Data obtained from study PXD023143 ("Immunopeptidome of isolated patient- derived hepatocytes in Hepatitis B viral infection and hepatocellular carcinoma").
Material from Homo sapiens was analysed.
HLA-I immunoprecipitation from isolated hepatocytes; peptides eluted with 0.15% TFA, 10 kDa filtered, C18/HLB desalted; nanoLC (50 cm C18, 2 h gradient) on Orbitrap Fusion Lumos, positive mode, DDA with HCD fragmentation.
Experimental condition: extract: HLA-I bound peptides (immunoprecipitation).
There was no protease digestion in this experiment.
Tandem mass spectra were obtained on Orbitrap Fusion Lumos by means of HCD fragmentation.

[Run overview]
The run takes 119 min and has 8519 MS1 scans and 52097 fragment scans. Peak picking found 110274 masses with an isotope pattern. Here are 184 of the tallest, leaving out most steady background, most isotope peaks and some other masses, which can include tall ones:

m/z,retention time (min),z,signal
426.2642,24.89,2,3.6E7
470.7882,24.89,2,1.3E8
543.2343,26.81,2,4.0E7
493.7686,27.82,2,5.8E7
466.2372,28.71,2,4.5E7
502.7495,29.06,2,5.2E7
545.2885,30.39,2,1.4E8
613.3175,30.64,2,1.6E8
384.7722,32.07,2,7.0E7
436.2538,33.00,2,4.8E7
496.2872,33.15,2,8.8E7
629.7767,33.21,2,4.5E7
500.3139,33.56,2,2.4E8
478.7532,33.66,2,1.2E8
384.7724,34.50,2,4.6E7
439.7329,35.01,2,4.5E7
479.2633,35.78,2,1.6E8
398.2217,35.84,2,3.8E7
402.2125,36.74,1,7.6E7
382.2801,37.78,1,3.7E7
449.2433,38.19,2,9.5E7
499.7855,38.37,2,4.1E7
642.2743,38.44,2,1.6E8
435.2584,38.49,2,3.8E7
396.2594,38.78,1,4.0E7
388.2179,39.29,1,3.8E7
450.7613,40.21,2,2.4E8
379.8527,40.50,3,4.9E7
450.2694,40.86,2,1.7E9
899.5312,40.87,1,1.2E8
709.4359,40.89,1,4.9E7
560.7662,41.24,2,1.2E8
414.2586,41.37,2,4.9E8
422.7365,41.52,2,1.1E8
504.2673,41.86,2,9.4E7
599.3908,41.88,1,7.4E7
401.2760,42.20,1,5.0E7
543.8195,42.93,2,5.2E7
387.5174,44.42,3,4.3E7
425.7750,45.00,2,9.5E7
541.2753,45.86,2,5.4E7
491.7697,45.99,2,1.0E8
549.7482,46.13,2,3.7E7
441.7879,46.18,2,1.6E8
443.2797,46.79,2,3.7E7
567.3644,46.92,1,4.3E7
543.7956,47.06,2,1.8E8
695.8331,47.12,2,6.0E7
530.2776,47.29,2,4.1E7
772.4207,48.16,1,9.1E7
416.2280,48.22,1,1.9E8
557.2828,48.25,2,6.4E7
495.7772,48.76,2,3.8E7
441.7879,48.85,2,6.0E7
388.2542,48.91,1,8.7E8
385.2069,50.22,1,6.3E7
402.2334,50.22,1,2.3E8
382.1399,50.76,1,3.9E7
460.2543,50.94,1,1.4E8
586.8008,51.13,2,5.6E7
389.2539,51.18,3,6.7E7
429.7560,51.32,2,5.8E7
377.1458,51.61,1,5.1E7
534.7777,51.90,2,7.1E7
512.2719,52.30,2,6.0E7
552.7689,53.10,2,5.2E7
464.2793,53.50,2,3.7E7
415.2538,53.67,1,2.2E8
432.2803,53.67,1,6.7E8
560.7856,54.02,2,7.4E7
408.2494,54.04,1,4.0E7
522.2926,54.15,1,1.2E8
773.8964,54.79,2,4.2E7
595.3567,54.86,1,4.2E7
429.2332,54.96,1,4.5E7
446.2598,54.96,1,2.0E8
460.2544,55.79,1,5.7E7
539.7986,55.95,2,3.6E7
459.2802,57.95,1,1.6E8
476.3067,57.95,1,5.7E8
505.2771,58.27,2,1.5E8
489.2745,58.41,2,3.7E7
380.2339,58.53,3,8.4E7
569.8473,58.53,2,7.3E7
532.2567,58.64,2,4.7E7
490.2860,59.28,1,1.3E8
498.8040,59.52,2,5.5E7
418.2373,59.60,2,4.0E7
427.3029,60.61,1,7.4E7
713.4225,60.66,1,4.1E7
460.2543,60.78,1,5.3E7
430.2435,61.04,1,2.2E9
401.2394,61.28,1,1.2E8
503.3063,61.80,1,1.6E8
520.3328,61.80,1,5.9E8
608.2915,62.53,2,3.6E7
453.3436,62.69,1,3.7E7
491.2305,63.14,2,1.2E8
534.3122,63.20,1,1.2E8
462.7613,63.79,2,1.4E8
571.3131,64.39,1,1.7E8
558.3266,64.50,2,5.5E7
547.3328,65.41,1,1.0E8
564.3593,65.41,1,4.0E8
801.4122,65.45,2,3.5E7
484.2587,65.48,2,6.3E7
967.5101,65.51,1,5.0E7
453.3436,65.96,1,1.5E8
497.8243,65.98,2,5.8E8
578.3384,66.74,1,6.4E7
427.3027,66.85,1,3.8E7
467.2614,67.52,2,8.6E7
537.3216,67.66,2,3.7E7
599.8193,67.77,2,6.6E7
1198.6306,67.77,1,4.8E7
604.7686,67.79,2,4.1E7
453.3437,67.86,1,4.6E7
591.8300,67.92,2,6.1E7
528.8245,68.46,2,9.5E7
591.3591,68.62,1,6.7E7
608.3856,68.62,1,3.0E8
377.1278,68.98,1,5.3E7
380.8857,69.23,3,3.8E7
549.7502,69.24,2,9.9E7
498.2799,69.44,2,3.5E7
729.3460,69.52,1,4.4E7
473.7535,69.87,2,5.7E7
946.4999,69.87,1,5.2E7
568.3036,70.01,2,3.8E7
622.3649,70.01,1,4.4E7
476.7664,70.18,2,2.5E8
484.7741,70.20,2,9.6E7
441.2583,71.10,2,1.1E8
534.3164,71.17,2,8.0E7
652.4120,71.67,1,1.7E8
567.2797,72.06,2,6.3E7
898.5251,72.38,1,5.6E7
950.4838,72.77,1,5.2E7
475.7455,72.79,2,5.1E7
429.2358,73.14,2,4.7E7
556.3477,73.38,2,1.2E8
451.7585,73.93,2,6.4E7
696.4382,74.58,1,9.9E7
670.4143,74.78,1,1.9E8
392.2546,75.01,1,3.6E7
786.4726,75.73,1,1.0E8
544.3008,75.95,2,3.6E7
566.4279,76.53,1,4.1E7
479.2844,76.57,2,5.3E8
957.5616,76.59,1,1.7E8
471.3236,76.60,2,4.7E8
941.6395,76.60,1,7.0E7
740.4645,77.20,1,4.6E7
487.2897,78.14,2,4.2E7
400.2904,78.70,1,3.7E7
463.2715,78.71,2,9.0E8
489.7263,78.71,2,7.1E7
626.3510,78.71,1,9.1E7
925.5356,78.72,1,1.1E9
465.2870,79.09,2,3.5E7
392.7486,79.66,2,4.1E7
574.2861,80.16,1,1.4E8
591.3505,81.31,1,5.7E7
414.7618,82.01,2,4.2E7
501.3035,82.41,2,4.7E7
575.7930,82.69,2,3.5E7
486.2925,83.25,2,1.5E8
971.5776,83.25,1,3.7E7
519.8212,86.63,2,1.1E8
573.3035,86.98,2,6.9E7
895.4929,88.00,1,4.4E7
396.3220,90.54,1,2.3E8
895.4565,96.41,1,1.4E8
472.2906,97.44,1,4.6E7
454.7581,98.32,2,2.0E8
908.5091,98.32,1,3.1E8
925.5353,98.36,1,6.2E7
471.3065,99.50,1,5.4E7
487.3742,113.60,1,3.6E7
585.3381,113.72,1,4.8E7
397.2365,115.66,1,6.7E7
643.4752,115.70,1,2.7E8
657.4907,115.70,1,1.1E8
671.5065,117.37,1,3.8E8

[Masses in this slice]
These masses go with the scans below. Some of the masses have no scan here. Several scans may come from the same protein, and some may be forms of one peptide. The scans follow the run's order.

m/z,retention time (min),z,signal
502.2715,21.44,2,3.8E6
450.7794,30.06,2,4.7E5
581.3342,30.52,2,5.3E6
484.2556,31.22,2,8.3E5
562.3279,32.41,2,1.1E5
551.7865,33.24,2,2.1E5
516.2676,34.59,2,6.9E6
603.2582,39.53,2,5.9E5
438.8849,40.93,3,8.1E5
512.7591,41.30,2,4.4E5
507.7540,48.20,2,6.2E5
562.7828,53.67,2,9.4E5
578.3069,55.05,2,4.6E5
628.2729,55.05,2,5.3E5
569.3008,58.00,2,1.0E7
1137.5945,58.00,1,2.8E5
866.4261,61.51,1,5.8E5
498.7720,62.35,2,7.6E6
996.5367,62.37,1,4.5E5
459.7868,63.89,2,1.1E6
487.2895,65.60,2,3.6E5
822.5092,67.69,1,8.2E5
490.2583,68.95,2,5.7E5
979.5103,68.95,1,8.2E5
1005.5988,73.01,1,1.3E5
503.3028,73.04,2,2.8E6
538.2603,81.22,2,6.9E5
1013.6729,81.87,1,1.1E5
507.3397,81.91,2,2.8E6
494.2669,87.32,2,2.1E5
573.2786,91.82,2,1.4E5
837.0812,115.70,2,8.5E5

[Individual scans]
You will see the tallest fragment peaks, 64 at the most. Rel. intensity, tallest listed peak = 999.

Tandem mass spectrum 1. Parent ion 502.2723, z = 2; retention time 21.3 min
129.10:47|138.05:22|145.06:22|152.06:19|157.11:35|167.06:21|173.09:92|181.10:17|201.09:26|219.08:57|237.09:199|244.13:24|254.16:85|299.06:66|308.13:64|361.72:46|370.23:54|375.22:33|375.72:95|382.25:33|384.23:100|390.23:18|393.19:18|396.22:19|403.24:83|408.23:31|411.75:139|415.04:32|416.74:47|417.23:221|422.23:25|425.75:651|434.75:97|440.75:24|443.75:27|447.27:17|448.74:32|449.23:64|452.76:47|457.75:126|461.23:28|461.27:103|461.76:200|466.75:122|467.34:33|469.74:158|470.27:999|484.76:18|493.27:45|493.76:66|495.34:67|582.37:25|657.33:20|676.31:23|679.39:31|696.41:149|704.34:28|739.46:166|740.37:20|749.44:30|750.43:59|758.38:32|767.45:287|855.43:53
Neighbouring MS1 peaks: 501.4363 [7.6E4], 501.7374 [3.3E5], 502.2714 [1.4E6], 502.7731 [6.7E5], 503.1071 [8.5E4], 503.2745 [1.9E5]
Potential peptides:
1. RPKLSNAM(ox)A (firm, 99%)
From: G protein pathway suppressor 2 (GPS2, Q13227)
Ion assignments: prec-CH4SO++ at 470.27 | b7 at 767.45 | y2 at 237.09 | a7 at 739.46 | b6 at 696.41 | b8++ at 457.75 | b7++ at 384.23 | b7-NH3++ at 375.72 | y2-CH4SO at 173.09 | b2 at 254.16 | b4 at 495.34 | prec-NH3++ at 493.76 | y3 at 308.13 | b8-NH3++ at 449.23 | b7-NH3 at 750.43 | y2-H2O at 219.08 | prec-H2O++ at 493.27 | a4 at 467.34 | b7-H2O++ at 375.22 | b3 at 382.25 | b8-H2O++ at 448.74 | b6-NH3 at 679.39 | b7-H2O at 749.44 | b5 at 582.37 | y3-CH4SO at 244.13

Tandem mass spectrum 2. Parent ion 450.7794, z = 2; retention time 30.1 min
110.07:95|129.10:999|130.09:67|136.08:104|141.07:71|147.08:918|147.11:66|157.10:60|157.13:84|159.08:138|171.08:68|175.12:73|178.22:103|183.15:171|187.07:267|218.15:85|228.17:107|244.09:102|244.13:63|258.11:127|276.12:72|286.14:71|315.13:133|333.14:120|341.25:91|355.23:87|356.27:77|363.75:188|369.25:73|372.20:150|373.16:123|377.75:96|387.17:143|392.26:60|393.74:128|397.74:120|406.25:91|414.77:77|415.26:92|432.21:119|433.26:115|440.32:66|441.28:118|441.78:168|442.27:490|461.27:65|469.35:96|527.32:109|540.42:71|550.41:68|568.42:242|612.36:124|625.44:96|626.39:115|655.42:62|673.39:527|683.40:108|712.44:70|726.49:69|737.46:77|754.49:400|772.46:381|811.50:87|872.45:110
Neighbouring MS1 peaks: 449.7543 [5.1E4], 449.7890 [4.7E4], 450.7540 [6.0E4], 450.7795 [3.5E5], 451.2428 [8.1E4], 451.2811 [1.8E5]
Potential peptides:
1. KVKLVGEGA (firm, 99%)
From: Probable E3 ubiquitin-protein ligase HERC1 (HERC1, Q15751)
Ion assignments: VG-CO internal at 129.10 | y2 at 147.08 | y7 at 673.39 | prec-NH3++ at 442.27 | b7 at 754.49 | y8 at 772.46 | GE internal at 187.07 | b5 at 568.42 | prec-H2O++ at 441.78 | GE-CO internal at 159.08 | y4-H2O at 315.13 | y3-H2O at 258.11 | y4 at 333.14 | b8-NH3++ at 397.74 | y5 at 432.21 | b2 at 228.17 | GEG internal at 244.09 | b7++ at 377.75 | b4 at 469.35 | b6 at 625.44 | b8++ at 406.25 | VKL internal at 341.25 | b8 at 811.50 | b3 at 356.27 | b7-NH3 at 737.46 | y3 at 276.12 | a5 at 540.42 | VGE internal at 286.14 | a7 at 726.49 | b5-H2O at 550.41 | VKLV internal at 440.32 | VG internal at 157.10

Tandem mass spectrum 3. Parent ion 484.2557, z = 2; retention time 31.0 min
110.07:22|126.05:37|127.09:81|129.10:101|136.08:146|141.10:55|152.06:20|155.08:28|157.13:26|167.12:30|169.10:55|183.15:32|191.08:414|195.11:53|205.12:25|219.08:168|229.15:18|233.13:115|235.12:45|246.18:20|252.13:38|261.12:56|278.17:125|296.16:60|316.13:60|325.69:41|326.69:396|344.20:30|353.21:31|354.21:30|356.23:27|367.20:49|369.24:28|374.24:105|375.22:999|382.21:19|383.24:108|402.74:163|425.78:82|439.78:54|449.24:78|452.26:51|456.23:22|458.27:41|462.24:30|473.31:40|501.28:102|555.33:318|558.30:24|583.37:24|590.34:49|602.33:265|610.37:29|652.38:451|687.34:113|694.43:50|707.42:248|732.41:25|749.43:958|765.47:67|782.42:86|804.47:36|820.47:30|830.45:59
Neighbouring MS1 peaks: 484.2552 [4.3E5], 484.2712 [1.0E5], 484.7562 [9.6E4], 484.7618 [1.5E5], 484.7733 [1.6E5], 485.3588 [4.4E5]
Potential peptides:
1. M(ox)APPPPRSV (firm, 99%)
From: E3 ubiquitin-protein ligase Hakai (CBLL1, Q75N03)
Ion assignments: y7++ at 375.22 | y7 at 749.43 | y6 at 652.38 | a2 at 191.08 | y6++ at 326.69 | y5 at 555.33 | b2 at 219.08 | y5++ at 278.17 | b3 at 316.13 | AP internal at 169.10 | AP-CO internal at 141.10 | PP internal at 195.11 | prec-CH4SO++ at 452.26 | y4 at 458.27 | b3-CH4SO at 252.13 | y8 at 820.47 | PP-CO internal at 167.12 | b2-CH4SO at 155.08 | y7-NH3 at 732.41 | y2 at 205.12

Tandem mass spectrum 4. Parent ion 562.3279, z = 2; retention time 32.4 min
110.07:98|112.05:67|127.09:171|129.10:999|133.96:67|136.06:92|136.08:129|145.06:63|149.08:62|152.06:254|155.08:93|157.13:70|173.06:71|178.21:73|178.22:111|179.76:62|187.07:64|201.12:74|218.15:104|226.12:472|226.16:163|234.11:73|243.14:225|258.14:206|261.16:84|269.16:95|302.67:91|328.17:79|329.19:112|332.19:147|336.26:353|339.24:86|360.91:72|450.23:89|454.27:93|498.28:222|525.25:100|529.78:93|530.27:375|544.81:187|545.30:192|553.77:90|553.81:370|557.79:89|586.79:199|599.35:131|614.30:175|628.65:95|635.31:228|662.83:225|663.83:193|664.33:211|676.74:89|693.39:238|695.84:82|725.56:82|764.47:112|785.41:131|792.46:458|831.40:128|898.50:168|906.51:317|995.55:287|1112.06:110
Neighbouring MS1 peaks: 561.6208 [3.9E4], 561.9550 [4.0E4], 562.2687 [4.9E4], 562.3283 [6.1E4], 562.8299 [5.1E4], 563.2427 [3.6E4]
Potential peptides:
1. KPLDAPAVNKA (firm, 99%)
From: Protein Wiz (WIZ, O95785)
Ion assignments: b8 at 792.46 | prec-NH3++ at 553.81 | b9 at 906.51 | y10 at 995.55 | b7 at 693.39 | y10++ at 498.28 | y9 at 898.50 | b2 at 226.16 | y3 at 332.19 | y8 at 785.41 | y6 at 599.35 | y2 at 218.15 | b4 at 454.27 | b6-H2O++ at 302.67 | b3 at 339.24 | y2-NH3 at 201.12

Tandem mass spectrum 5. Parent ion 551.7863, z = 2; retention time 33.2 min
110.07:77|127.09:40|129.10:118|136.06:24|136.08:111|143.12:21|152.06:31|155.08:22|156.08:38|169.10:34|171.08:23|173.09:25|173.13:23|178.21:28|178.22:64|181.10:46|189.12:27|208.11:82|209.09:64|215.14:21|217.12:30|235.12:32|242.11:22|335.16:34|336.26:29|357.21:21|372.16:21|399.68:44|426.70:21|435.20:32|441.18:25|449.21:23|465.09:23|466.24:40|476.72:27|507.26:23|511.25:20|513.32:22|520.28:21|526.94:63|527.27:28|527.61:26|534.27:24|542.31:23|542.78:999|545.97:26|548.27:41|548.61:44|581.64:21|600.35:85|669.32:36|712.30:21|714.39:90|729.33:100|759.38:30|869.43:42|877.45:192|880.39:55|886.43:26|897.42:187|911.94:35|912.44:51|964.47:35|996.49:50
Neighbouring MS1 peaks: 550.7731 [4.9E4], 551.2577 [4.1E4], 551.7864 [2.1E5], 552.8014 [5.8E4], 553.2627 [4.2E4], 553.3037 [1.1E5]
Potential peptides:
1. QPYNSRPAVA (firm, 99%)
From: ELL-associated factor 1 (EAF1, Q96JC9)
Ion assignments: prec-H2O++ at 542.78 | y8 at 877.45 | b8-NH3 at 897.42 | imm(Y) at 136.08 | b6-NH3 at 729.33 | y7 at 714.39 | y6 at 600.35 | b2-H2O at 208.11 | b2-NH3 at 209.09 | b9-NH3 at 996.49 | PA internal at 169.10 | y2 at 189.12 | b8-NH3++ at 449.21 | b9++ at 507.26 | y5 at 513.32 | y4 at 357.21 | b3-NH3 at 372.16

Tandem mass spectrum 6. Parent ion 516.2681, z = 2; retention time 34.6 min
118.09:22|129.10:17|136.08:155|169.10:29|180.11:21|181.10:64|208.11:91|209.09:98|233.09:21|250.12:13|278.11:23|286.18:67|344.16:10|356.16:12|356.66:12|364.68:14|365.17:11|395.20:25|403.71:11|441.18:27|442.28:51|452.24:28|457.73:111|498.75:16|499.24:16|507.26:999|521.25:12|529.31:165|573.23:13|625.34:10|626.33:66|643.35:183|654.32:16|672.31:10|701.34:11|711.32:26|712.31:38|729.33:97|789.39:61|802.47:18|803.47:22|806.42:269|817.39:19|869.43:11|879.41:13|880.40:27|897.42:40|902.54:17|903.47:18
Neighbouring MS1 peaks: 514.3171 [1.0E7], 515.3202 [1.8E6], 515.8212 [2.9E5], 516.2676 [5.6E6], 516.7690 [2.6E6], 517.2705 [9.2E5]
Relative to scan 5, this peptide measures about 71.04 Da lighter. Shifted by that mass: that scan's y2 to 118.09 (y1 here), y4 to 286.18 (y3 here), y5 to 442.28 (y4 here), y6 to 529.31 (y5 here), y7 to 643.35 (y6 here).
Potential peptides:
1. QPYNSRPAV (firm, 99%)
From: ELL-associated factor 1 (EAF1, Q96JC9)
Ion assignments: prec-H2O++ at 507.26 | y7 at 806.42 | y6 at 643.35 | y5 at 529.31 | imm(Y) at 136.08 | b8++ at 457.73 | b2-NH3 at 209.09 | b6-NH3 at 729.33 | b2-H2O at 208.11 | y3 at 286.18 | y6-NH3 at 626.33 | y7-NH3 at 789.39 | y4 at 442.28 | b8-NH3 at 897.42 | PA internal at 169.10 | y8++ at 452.24 | y7-NH3++ at 395.20 | YN internal at 278.11 | y1 at 118.09 | y8 at 903.47 | b6-H2O++ at 364.68 | YN-CO internal at 250.12 | b5-NH3 at 573.23 | YNSR internal at 521.25 | b6-NH3++ at 365.17 | y7++ at 403.71 | y6-H2O at 625.34

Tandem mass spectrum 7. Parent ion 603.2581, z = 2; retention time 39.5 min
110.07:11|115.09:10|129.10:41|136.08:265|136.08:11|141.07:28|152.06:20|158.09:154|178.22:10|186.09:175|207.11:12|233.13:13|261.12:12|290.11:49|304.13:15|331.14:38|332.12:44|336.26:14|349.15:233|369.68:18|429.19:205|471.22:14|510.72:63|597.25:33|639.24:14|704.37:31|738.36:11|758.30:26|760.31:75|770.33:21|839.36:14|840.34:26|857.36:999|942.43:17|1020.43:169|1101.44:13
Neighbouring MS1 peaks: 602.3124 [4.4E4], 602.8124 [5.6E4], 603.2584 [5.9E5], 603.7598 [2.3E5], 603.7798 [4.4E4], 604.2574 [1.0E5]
Potential peptides: no reliable match

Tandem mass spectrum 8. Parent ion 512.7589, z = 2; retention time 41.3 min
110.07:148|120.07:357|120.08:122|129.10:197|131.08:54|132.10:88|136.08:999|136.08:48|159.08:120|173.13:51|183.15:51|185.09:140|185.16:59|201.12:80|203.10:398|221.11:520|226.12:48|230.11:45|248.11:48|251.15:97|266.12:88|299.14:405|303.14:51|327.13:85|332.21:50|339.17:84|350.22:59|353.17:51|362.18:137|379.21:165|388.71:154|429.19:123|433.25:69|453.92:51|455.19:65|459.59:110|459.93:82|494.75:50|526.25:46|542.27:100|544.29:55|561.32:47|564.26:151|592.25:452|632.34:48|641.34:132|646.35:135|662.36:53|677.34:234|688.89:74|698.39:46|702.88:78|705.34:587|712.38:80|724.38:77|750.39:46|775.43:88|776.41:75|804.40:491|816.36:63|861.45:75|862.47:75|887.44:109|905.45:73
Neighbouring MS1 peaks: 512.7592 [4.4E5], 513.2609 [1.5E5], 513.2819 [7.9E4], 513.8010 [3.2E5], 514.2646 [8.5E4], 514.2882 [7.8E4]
Potential peptides:
1. YYQHIVTT (firm, 99%)
From: Prenylcysteine oxidase 1 (PCYOX1, Q9UHG3)
Ion assignments: imm(Y) at 136.08 | b5 at 705.34 | y2 at 221.11 | b6 at 804.40 | b4 at 592.25 | a2 at 299.14 | y2-H2O at 203.10 | y1 at 120.07 | a5 at 677.34 | QHI internal at 379.21 | a4 at 564.26 | imm(H) at 110.07 | YQH internal at 429.19 | b7-H2O at 887.44 | YQHI internal at 542.27 | HI internal at 251.15 | QH internal at 266.12 | b2 at 327.13 | VT internal at 201.12 | a6 at 776.41 | y7 at 861.45 | b7 at 905.45 | b3 at 455.19 | HIV internal at 350.22 | b5++ at 353.17 | VT-CO internal at 173.13 | y6 at 698.39

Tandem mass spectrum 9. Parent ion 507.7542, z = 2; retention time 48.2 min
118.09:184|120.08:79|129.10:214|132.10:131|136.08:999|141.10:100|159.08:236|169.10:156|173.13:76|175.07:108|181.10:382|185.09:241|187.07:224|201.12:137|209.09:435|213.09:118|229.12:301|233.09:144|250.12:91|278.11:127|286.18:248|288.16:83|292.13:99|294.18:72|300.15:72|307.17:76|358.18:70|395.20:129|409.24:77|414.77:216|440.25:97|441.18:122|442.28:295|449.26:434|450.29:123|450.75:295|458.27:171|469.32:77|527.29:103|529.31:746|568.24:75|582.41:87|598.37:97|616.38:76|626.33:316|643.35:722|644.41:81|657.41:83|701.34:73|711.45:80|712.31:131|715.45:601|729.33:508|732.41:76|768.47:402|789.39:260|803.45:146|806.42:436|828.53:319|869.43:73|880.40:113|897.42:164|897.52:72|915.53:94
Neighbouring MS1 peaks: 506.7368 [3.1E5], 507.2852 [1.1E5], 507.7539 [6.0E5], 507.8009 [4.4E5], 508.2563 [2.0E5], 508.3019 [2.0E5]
Relative to scan 6, this peptide measures about 17.03 Da lighter. Recurring here: that scan's y1, y3, y4, y5, y6 and y7.
Potential peptides:
1. (pyro)-QPYNSRPAV (firm, 99%)
From: ELL-associated factor 1 (EAF1, Q96JC9)
Ion assignments: imm(Y) at 136.08 | y5 at 529.31 | y6 at 643.35 | b6 at 729.33 | y7 at 806.42 | b2 at 209.09 | a2 at 181.10 | y6-NH3 at 626.33 | y4 at 442.28 | y7-NH3 at 789.39 | y3 at 286.18 | y1 at 118.09 | b8 at 897.42 | PA internal at 169.10 | b6-NH3 at 712.31 | y7-NH3++ at 395.20 | YN internal at 278.11 | b8-NH3 at 880.40 | PA-CO internal at 141.10 | YN-CO internal at 250.12 | a8 at 869.43 | a6 at 701.34 | NSR internal at 358.18

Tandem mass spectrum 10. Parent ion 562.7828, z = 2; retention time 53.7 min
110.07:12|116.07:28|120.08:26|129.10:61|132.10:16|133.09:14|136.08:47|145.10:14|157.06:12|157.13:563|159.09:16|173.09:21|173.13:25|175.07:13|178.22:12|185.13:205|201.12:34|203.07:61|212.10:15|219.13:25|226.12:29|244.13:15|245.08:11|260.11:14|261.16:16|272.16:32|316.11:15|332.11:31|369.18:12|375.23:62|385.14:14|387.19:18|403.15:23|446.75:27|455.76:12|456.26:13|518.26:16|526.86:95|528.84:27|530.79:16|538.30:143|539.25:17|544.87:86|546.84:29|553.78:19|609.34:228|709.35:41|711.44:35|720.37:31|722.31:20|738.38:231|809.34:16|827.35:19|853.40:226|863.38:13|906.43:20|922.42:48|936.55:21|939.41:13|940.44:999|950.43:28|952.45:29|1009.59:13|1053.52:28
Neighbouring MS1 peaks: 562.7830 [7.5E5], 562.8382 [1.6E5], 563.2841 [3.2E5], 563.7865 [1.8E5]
Potential peptides:
1. ALSDEAYRSL (firm, 99%)
From: Unconventional myosin-Ib (MYO1B, O43795)
Ion assignments: y8 at 940.44 | a2 at 157.13 | y6 at 738.38 | y5 at 609.34 | y7 at 853.40 | b2 at 185.13 | y4 at 538.30 | y3 at 375.23 | SD internal at 203.07 | y8-H2O at 922.42 | imm(Y) at 136.08 | y2-H2O at 201.12 | b3 at 272.16 | y6-H2O at 720.37 | SDE internal at 332.11 | y9 at 1053.52 | y2 at 219.13 | SDEA internal at 403.15 | b8 at 906.43 | prec-H2O++ at 553.78 | b4 at 387.19 | y1 at 132.10 | y9-H2O++ at 518.26 | DEA internal at 316.11 | SD-CO internal at 175.07 | b4-H2O at 369.18 | DE internal at 245.08

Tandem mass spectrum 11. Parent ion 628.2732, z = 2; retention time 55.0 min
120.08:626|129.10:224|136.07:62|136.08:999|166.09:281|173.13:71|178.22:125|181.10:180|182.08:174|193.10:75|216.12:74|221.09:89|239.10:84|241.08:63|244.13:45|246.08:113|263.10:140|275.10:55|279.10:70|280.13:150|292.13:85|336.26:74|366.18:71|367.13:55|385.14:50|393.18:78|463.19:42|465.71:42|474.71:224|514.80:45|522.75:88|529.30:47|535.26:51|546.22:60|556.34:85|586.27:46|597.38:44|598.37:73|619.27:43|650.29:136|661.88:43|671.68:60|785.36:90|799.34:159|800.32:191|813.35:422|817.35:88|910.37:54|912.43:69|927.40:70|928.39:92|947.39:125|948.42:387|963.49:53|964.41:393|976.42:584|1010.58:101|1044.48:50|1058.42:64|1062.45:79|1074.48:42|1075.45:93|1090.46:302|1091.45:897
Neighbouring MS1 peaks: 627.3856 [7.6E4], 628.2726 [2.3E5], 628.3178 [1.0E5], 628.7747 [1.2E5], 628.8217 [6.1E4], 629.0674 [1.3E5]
Potential peptides:
1. YQSRDYYNF (firm, 99%)
From: Androgen receptor (AR, P10275)
Ion assignments: imm(Y) at 136.08 | imm(F) at 120.08 | b7 at 976.42 | b6 at 813.35 | y7 at 964.41 | a7 at 948.42 | b8 at 1090.46 | y1 at 166.09 | y2 at 280.13 | y2-NH3 at 263.10 | b5 at 650.29 | y7-NH3 at 947.39 | y8-NH3 at 1075.45 | a6 at 785.36 | b2 at 292.13 | DY internal at 279.10 | b2-NH3 at 275.10 | b4 at 535.26 | prec-H2O++ at 619.27

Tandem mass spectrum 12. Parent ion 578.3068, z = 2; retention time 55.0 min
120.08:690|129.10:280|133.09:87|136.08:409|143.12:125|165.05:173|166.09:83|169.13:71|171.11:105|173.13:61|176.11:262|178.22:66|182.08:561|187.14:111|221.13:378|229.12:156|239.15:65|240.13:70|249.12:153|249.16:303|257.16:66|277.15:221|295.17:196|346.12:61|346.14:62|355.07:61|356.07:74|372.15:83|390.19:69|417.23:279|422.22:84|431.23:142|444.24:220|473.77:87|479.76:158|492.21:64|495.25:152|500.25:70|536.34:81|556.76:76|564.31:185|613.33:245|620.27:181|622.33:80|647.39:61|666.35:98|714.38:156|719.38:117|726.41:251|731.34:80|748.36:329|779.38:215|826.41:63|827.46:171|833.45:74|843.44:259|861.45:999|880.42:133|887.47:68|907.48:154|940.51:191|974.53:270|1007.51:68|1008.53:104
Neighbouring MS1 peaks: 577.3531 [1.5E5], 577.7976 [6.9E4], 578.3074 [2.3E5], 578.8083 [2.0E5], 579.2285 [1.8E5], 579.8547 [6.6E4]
Potential peptides:
1. FTDQQKLIY (firm, 99%)
From: Unconventional myosin-Ib (MYO1B, O43795)
Ion assignments: b7 at 861.45 | imm(F) at 120.08 | y1 at 182.08 | imm(Y) at 136.08 | a2 at 221.13 | b6 at 748.36 | b8 at 974.53 | b7-H2O at 843.44 | y2-H2O at 277.15 | y2 at 295.17 | b5 at 620.27 | y7 at 907.48 | b2 at 249.12 | b7++ at 431.23 | y8 at 1008.53 | b7-H2O++ at 422.22 | DQQ internal at 372.15 | y4 at 536.34 | b6-NH3 at 731.34 | a7 at 833.45 | DQQK internal at 500.25 | QK internal at 257.16 | b4 at 492.21 | b3-H2O at 346.14

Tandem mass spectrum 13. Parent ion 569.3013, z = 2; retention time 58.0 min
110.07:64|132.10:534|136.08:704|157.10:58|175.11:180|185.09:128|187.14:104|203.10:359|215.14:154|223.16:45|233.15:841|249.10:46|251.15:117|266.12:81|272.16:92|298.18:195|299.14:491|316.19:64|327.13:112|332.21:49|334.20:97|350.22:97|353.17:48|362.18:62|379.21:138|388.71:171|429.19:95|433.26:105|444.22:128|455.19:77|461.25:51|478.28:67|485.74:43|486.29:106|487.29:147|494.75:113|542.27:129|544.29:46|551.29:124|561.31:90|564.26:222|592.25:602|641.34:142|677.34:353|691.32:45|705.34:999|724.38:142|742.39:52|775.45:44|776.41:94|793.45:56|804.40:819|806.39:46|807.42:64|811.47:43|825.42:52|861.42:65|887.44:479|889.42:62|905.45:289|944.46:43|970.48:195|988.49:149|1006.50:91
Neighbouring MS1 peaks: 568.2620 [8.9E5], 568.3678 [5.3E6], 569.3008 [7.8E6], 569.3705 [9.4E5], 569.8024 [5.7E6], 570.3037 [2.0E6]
Against scan 8, this peptide measures about 113.08 Da heavier. Recurring here: scan 8's b2, b3, b4, b5, b5++, b6 and b7. Moved by the same mass: scan 8's y1 to 233.15 (y2 here), y2 to 334.20 (y3 here), y6 to 811.47 (y7 here).
Potential peptides:
1. YYQHIVTTL (firm, 99%)
From: Prenylcysteine oxidase 1 (PCYOX1, Q9UHG3)
Ion assignments: b5 at 705.34 | y2 at 233.15 | b6 at 804.40 | imm(Y) at 136.08 | b4 at 592.25 | y1 at 132.10 | a2 at 299.14 | b7-H2O at 887.44 | TT internal at 203.10 | a5 at 677.34 | b7 at 905.45 | a4 at 564.26 | TT-CO internal at 175.11 | y2-H2O at 215.14 | b8-H2O at 988.49 | QHI internal at 379.21 | YQHI internal at 542.27 | TT-H2O internal at 185.09 | b7-H2O++ at 444.22 | HI internal at 251.15 | b8-H2O++ at 494.75 | b2 at 327.13 | y3 at 334.20 | HIV internal at 350.22 | YQH internal at 429.19 | a6 at 776.41 | b8 at 1006.50 | QH internal at 266.12 | b3 at 455.19 | QHIV internal at 478.28 | imm(H) at 110.07 | y3-H2O at 316.19 | y7-H2O at 793.45 | b5++ at 353.17 | HI-CO internal at 223.16 | y7 at 811.47

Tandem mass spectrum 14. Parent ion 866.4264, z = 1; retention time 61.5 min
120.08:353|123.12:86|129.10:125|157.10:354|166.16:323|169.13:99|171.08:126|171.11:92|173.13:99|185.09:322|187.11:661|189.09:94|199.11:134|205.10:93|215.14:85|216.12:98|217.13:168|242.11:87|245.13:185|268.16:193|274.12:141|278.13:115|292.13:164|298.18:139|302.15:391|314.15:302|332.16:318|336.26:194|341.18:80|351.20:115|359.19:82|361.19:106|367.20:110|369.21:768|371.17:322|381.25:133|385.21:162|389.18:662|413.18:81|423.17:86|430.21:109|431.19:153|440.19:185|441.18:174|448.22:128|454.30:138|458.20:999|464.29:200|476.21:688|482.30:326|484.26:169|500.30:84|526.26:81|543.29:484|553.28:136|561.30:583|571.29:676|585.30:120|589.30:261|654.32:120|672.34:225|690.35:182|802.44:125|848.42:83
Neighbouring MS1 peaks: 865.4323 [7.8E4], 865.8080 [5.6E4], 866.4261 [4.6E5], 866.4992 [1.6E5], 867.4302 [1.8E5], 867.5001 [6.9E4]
Potential peptides:
1. SPFGSITSA (firm, 99%)
From: Polyadenylate-binding protein 4 (PABPC4, Q13310)
Ion assignments: b5-H2O at 458.20 | b5 at 476.21 | b6-H2O at 571.29 | b4 at 389.18 | a6 at 561.30 | PFG internal at 302.15 | a2 at 157.10 | imm(F) at 120.08 | b2 at 185.09 | b4-H2O at 371.17 | b3 at 332.16 | b6 at 589.30 | b7-H2O at 672.34 | b7 at 690.35 | FGS internal at 292.13 | FGS-H2O internal at 274.12 | a5 at 448.22 | y3 at 278.13 | a4 at 361.19 | prec-H2O at 848.42 | GSIT internal at 359.19

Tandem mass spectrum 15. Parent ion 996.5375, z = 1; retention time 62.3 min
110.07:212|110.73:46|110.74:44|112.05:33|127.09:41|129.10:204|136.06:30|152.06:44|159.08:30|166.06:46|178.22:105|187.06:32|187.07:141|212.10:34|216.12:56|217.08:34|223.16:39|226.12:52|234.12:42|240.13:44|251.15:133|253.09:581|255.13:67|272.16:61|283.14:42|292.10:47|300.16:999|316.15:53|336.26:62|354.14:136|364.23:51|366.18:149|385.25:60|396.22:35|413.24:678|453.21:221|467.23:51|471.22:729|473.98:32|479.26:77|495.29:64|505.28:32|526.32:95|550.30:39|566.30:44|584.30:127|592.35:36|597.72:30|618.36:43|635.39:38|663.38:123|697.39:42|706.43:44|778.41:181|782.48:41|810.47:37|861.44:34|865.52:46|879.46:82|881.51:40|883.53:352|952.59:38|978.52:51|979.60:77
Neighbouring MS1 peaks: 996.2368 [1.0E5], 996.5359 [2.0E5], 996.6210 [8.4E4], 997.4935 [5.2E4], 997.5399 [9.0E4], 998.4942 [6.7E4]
Potential peptides:
1. DALLIHDTV (firm, 99%)
From: ATP-dependent RNA helicase DHX58 (DHX58, Q96C10)
Ion assignments: b3 at 300.16 | y4 at 471.22 | b4 at 413.24 | HD internal at 253.09 | y4-H2O at 453.21 | imm(H) at 110.07 | b7 at 778.41 | IHD internal at 366.18 | b2 at 187.07 | HDT internal at 354.14 | IH internal at 251.15 | y5 at 584.30 | b6 at 663.38 | b5 at 526.32 | b8 at 879.46 | LIHD internal at 479.26 | a3 at 272.16 | a4 at 385.25 | y3-H2O at 316.15 | IHDT internal at 467.23 | prec-H2O at 978.52 | LIH internal at 364.23 | y5-H2O at 566.30 | y6 at 697.39 | y8 at 881.51 | IH-CO internal at 223.16 | a6 at 635.39 | y7 at 810.47 | DT internal at 217.08 | b8-H2O at 861.44 | a2 at 159.08

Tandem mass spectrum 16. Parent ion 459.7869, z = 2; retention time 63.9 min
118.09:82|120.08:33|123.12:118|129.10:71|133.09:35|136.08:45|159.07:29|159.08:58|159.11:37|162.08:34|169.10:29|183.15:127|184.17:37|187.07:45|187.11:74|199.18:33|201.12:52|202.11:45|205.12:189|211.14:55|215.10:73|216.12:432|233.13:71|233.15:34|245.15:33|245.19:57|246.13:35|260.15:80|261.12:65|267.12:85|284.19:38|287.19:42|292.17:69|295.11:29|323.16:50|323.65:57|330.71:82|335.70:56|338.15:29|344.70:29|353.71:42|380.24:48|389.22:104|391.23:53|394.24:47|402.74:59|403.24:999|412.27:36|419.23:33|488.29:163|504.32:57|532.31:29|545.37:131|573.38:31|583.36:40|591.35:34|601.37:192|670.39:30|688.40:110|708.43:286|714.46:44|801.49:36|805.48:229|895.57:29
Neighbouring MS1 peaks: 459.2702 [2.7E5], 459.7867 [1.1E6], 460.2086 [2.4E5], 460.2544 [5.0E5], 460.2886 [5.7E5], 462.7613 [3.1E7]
Potential peptides:
1. LPYKVLSV (firm, 99%)
From: Ubiquitin-fold modifier 1 (UFM1, P61960)
Ion assignments: y7++ at 403.24 | y6 at 708.43 | y7 at 805.48 | b5 at 601.37 | y2 at 205.12 | PYKV internal at 488.29 | y5 at 545.37 | a2 at 183.15 | PYKVLS internal at 688.40 | PYK internal at 389.22 | y1 at 118.09 | y2-H2O at 187.11 | PY-CO internal at 233.13 | YK internal at 292.17 | PY internal at 261.12 | YKVL internal at 504.32 | b2 at 211.14 | YKV internal at 391.23 | LS internal at 201.12 | y7-H2O++ at 394.24 | imm(Y) at 136.08 | b6 at 714.46 | b5-H2O at 583.36 | b7 at 801.49 | a5 at 573.38

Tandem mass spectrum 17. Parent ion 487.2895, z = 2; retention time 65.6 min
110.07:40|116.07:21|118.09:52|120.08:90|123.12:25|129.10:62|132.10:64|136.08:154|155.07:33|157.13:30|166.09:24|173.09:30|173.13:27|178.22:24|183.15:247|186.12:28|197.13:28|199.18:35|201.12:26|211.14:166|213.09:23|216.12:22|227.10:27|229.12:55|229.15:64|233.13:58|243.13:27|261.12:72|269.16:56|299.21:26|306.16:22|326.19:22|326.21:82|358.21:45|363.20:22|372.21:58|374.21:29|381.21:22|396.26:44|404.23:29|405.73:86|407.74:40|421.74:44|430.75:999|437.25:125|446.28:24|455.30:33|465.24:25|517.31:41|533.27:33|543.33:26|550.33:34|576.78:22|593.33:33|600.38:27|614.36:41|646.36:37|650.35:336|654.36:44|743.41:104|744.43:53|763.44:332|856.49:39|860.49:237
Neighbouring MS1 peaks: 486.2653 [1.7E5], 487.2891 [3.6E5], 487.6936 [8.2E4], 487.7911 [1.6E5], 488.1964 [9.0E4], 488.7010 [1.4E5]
Potential peptides:
1. IPLGKFAEV (firm, 99%)
From: L-xylulose reductase (DCXR, Q7Z4W1)
Ion assignments: y8++ at 430.75 | y6 at 650.35 | y7 at 763.44 | a2 at 183.15 | y8 at 860.49 | b2 at 211.14 | imm(F) at 120.08 | y2-H2O at 229.12 | y1 at 118.09 | PLGK internal at 396.26 | y8-H2O++ at 421.74 | PLGKFA internal at 614.36 | b8 at 856.49 | y5 at 593.33 | GKFA internal at 404.23 | GK internal at 186.12 | PLGKF internal at 543.33 | LGK internal at 299.21 | y4 at 465.24 | LGKF internal at 446.28

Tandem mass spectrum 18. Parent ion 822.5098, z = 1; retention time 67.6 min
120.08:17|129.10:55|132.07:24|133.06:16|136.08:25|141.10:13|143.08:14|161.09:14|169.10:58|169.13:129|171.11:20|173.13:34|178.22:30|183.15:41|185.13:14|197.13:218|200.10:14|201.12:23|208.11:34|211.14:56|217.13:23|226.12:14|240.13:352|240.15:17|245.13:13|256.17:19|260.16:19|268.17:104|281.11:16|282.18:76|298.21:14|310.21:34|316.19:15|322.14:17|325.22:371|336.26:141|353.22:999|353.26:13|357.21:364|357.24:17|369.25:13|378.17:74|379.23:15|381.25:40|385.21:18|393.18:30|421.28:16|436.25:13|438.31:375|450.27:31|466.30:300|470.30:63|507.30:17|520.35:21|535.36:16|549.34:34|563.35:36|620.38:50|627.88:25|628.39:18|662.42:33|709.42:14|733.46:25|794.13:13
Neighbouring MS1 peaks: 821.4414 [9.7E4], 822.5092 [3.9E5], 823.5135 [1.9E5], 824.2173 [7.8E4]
Potential peptides:
1. IPAALPVAA (firm, 99%)
From: Ras GTPase-activating protein 1 (RASA1, P20936)
Ion assignments: b4 at 353.22 | a5 at 438.31 | a4 at 325.22 | y4 at 357.21 | PAA internal at 240.13 | b5 at 466.30 | PV internal at 197.13 | PV-CO internal at 169.13 | PVA internal at 268.17 | b3 at 282.18 | y5 at 470.30 | PA internal at 169.10 | b2 at 211.14 | a2 at 183.15 | ALPV internal at 381.25 | b6 at 563.35 | PAALPV internal at 549.34 | LPV internal at 310.21 | b7 at 662.42 | PAALP internal at 450.27 | b8 at 733.46 | VA internal at 171.11 | y3 at 260.16 | AAL internal at 256.17 | a6 at 535.36 | y2 at 161.09 | AL internal at 185.13 | y8 at 709.42 | y2-H2O at 143.08 | PA-CO internal at 141.10

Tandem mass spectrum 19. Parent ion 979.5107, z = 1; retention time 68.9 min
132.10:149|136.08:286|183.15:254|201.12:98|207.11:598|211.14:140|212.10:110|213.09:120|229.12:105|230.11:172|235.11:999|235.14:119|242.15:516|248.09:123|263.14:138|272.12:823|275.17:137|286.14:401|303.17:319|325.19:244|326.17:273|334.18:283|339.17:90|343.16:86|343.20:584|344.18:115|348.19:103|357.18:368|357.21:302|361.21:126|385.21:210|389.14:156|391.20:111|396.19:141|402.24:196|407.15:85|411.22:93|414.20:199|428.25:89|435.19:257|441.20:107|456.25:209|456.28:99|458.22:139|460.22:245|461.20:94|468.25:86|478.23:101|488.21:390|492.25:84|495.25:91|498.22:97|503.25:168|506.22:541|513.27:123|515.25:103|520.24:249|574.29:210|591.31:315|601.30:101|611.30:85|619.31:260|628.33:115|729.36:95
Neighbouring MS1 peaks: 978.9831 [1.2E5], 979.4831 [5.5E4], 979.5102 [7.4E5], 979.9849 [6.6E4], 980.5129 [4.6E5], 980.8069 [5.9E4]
Potential peptides:
1. AYVGDLQTL (firm, 99%)
From: Ankyrin repeat and SOCS box protein 1 (ASB1, Q9Y576)
Ion assignments: b2 at 235.11 | VGD internal at 272.12 | a2 at 207.11 | y3-H2O at 343.20 | b5 at 506.22 | GDL internal at 286.14 | b5-H2O at 488.21 | DLQ internal at 357.18 | a6 at 591.31 | imm(Y) at 136.08 | b3 at 334.18 | b6 at 619.31 | YVGD internal at 435.19 | VGDL internal at 385.21 | GDLQ internal at 414.20 | y1 at 132.10 | DLQT internal at 458.22 | y3 at 361.21 | y6-H2O at 628.33 | b4 at 391.20 | a5 at 478.23 | b6-H2O at 601.30 | y4-H2O at 456.28 | b7-H2O at 729.36

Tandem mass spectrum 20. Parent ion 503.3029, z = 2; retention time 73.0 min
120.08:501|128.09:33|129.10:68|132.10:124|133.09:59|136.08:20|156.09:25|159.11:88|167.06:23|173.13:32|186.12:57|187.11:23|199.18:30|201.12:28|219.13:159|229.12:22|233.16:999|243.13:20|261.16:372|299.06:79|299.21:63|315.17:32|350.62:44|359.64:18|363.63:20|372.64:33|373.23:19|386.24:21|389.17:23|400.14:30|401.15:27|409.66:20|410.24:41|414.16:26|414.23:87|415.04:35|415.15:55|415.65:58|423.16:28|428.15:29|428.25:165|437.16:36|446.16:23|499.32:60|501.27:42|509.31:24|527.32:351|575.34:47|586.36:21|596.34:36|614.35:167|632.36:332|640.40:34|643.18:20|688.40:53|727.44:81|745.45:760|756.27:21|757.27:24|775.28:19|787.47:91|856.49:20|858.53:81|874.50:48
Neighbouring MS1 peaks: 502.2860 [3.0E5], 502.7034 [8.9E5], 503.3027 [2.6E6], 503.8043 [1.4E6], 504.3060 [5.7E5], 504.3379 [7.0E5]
Potential peptides:
1. FLLGKEVSL (firm, 99%)
From: TBC1 domain family member 9B (TBC1D9B, Q66K14)
Ion assignments: a2 at 233.16 | y7 at 745.45 | imm(F) at 120.08 | b2 at 261.16 | y6 at 632.36 | y6-H2O at 614.35 | LGKE internal at 428.25 | y2 at 219.13 | y1 at 132.10 | b7 at 787.47 | VS-CO internal at 159.11 | GKEV internal at 414.23 | y7-H2O at 727.44 | y8 at 858.53 | LGK internal at 299.21 | GK internal at 186.12 | b6 at 688.40 | b8 at 874.50 | y5 at 575.34 | GKE internal at 315.17 | y2-H2O at 201.12 | VS internal at 187.11 | EV internal at 229.12 | b8-H2O at 856.49 | y7++ at 373.23

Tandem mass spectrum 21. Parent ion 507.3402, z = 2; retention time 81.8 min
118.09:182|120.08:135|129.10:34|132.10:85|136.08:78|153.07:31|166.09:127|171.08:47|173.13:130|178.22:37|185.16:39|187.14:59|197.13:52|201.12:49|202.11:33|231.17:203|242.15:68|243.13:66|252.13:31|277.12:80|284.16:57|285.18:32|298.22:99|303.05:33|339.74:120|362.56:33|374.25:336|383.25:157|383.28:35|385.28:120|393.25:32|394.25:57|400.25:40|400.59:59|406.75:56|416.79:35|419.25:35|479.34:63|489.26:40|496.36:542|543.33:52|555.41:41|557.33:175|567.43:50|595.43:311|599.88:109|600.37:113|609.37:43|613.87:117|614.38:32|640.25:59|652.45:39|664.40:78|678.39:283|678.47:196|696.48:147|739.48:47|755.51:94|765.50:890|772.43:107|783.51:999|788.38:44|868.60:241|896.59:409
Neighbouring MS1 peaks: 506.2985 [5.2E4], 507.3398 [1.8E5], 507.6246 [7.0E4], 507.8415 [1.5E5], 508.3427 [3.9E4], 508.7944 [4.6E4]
Potential peptides:
1. RLLLVTSLV (firm, 99%)
From: Proline-rich acidic protein 1 (PRAP1, Q96NZ9)
Ion assignments: b7 at 783.51 | b7-H2O at 765.50 | b4 at 496.36 | b8 at 896.59 | b5 at 595.43 | a8 at 868.60 | y2 at 231.17 | b6-H2O at 678.47 | y1 at 118.09 | b7-H2O++ at 383.25 | b6 at 696.48 | VT-CO internal at 173.13 | b6-H2O++ at 339.74 | b5++ at 298.22 | a7 at 755.51 | a5 at 567.43 | VT internal at 201.12 | b3 at 383.28 | y4 at 419.25

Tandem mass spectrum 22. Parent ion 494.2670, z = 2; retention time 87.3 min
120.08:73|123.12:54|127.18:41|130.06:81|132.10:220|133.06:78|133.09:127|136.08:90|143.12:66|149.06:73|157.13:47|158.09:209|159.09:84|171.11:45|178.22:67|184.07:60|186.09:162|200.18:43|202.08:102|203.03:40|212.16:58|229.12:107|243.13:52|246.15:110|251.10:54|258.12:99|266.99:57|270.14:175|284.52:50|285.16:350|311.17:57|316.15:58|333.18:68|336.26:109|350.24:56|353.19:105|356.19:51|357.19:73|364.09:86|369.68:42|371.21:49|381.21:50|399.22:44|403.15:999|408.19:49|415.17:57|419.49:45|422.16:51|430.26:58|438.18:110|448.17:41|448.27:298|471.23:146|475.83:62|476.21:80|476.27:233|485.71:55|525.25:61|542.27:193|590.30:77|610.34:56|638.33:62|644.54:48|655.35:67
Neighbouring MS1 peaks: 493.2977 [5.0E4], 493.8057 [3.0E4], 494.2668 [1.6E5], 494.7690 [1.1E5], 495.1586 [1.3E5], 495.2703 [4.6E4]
Potential peptides:
1. NAVWALSNL (firm, 99%)
From: Importin subunit alpha-5 (KPNA1, P52294) (or a close relative)
Ion assignments: b3 at 285.16 | y1 at 132.10 | a2 at 158.09 | b5 at 542.27 | b2 at 186.09 | b4 at 471.23 | y2 at 246.15 | y2-NH3 at 229.12 | imm(W) at 159.09 | AVW internal at 357.19 | y3 at 333.18 | b6 at 655.35 | b6-NH3 at 638.33 | b5-NH3 at 525.25 | y3-NH3 at 316.15 | WAL internal at 371.21

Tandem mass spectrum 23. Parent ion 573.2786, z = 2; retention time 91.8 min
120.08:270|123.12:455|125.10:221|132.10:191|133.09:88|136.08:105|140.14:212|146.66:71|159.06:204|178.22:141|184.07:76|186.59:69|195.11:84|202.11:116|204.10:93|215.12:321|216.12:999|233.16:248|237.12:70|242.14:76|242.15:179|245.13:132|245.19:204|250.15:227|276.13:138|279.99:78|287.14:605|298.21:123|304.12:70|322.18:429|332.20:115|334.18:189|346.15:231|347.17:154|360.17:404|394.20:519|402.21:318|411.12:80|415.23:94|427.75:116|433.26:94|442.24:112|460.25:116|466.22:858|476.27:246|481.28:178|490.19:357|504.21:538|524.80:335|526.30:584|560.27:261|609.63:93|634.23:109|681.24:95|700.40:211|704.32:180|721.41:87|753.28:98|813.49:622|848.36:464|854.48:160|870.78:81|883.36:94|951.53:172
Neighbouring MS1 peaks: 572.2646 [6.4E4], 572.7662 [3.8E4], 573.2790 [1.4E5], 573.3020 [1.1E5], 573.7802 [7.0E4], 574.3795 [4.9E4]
Potential peptides: no reliable match

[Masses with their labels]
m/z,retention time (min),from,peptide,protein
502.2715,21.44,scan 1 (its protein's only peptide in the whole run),RPKLSNAM(ox)A,GPS2 (rests on one peptide)
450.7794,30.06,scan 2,KVKLVGEGA,HERC1
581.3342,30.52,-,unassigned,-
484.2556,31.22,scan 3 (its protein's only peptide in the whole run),M(ox)APPPPRSV,CBLL1 (rests on one peptide)
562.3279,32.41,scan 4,KPLDAPAVNKA,WIZ
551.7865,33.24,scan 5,QPYNSRPAVA,EAF1
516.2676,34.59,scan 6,QPYNSRPAV,EAF1
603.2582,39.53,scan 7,unassigned,-
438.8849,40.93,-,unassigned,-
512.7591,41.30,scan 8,YYQHIVTT,PCYOX1
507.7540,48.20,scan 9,(pyro)-QPYNSRPAV,EAF1
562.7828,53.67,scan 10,ALSDEAYRSL,MYO1B
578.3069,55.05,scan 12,FTDQQKLIY,MYO1B
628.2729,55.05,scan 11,YQSRDYYNF,AR
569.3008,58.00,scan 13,YYQHIVTTL,PCYOX1
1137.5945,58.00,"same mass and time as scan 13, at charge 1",YYQHIVTTL,PCYOX1
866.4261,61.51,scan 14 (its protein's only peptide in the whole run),SPFGSITSA,PABPC4 (rests on one peptide)
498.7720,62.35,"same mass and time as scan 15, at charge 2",DALLIHDTV,DHX58
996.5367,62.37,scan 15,DALLIHDTV,DHX58
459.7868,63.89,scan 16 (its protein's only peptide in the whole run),LPYKVLSV,UFM1 (rests on one peptide)
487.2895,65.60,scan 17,IPLGKFAEV,DCXR
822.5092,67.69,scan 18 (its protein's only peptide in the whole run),IPAALPVAA,RASA1 (rests on one peptide)
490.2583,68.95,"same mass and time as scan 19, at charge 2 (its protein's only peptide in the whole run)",AYVGDLQTL,ASB1 (rests on one peptide)
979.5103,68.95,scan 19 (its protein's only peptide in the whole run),AYVGDLQTL,ASB1 (rests on one peptide)
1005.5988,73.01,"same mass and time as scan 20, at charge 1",FLLGKEVSL,TBC1D9B
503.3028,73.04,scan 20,FLLGKEVSL,TBC1D9B
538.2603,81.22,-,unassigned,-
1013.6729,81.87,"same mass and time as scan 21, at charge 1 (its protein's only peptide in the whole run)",RLLLVTSLV,PRAP1 (rests on one peptide)
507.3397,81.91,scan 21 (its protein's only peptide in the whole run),RLLLVTSLV,PRAP1 (rests on one peptide)
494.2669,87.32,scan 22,NAVWALSNL,KPNA1 (or a close relative)
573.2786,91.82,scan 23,unassigned,-
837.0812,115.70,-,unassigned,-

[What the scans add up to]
- Scans 5, 6 and 9: 2 peptides of ELL-associated factor 1 (EAF1, Q96JC9). These scans cover residues 228-237 of its 268 residues.
- Scans 8 and 13: 2 peptides of Prenylcysteine oxidase 1 (PCYOX1, Q9UHG3). These scans cover residues 339-347 of its 505 residues.
- Scans 10 and 12: 2 peptides of Unconventional myosin-Ib (MYO1B, O43795). These scans cover residues 86-95 and 930-938 of its 1136 residues.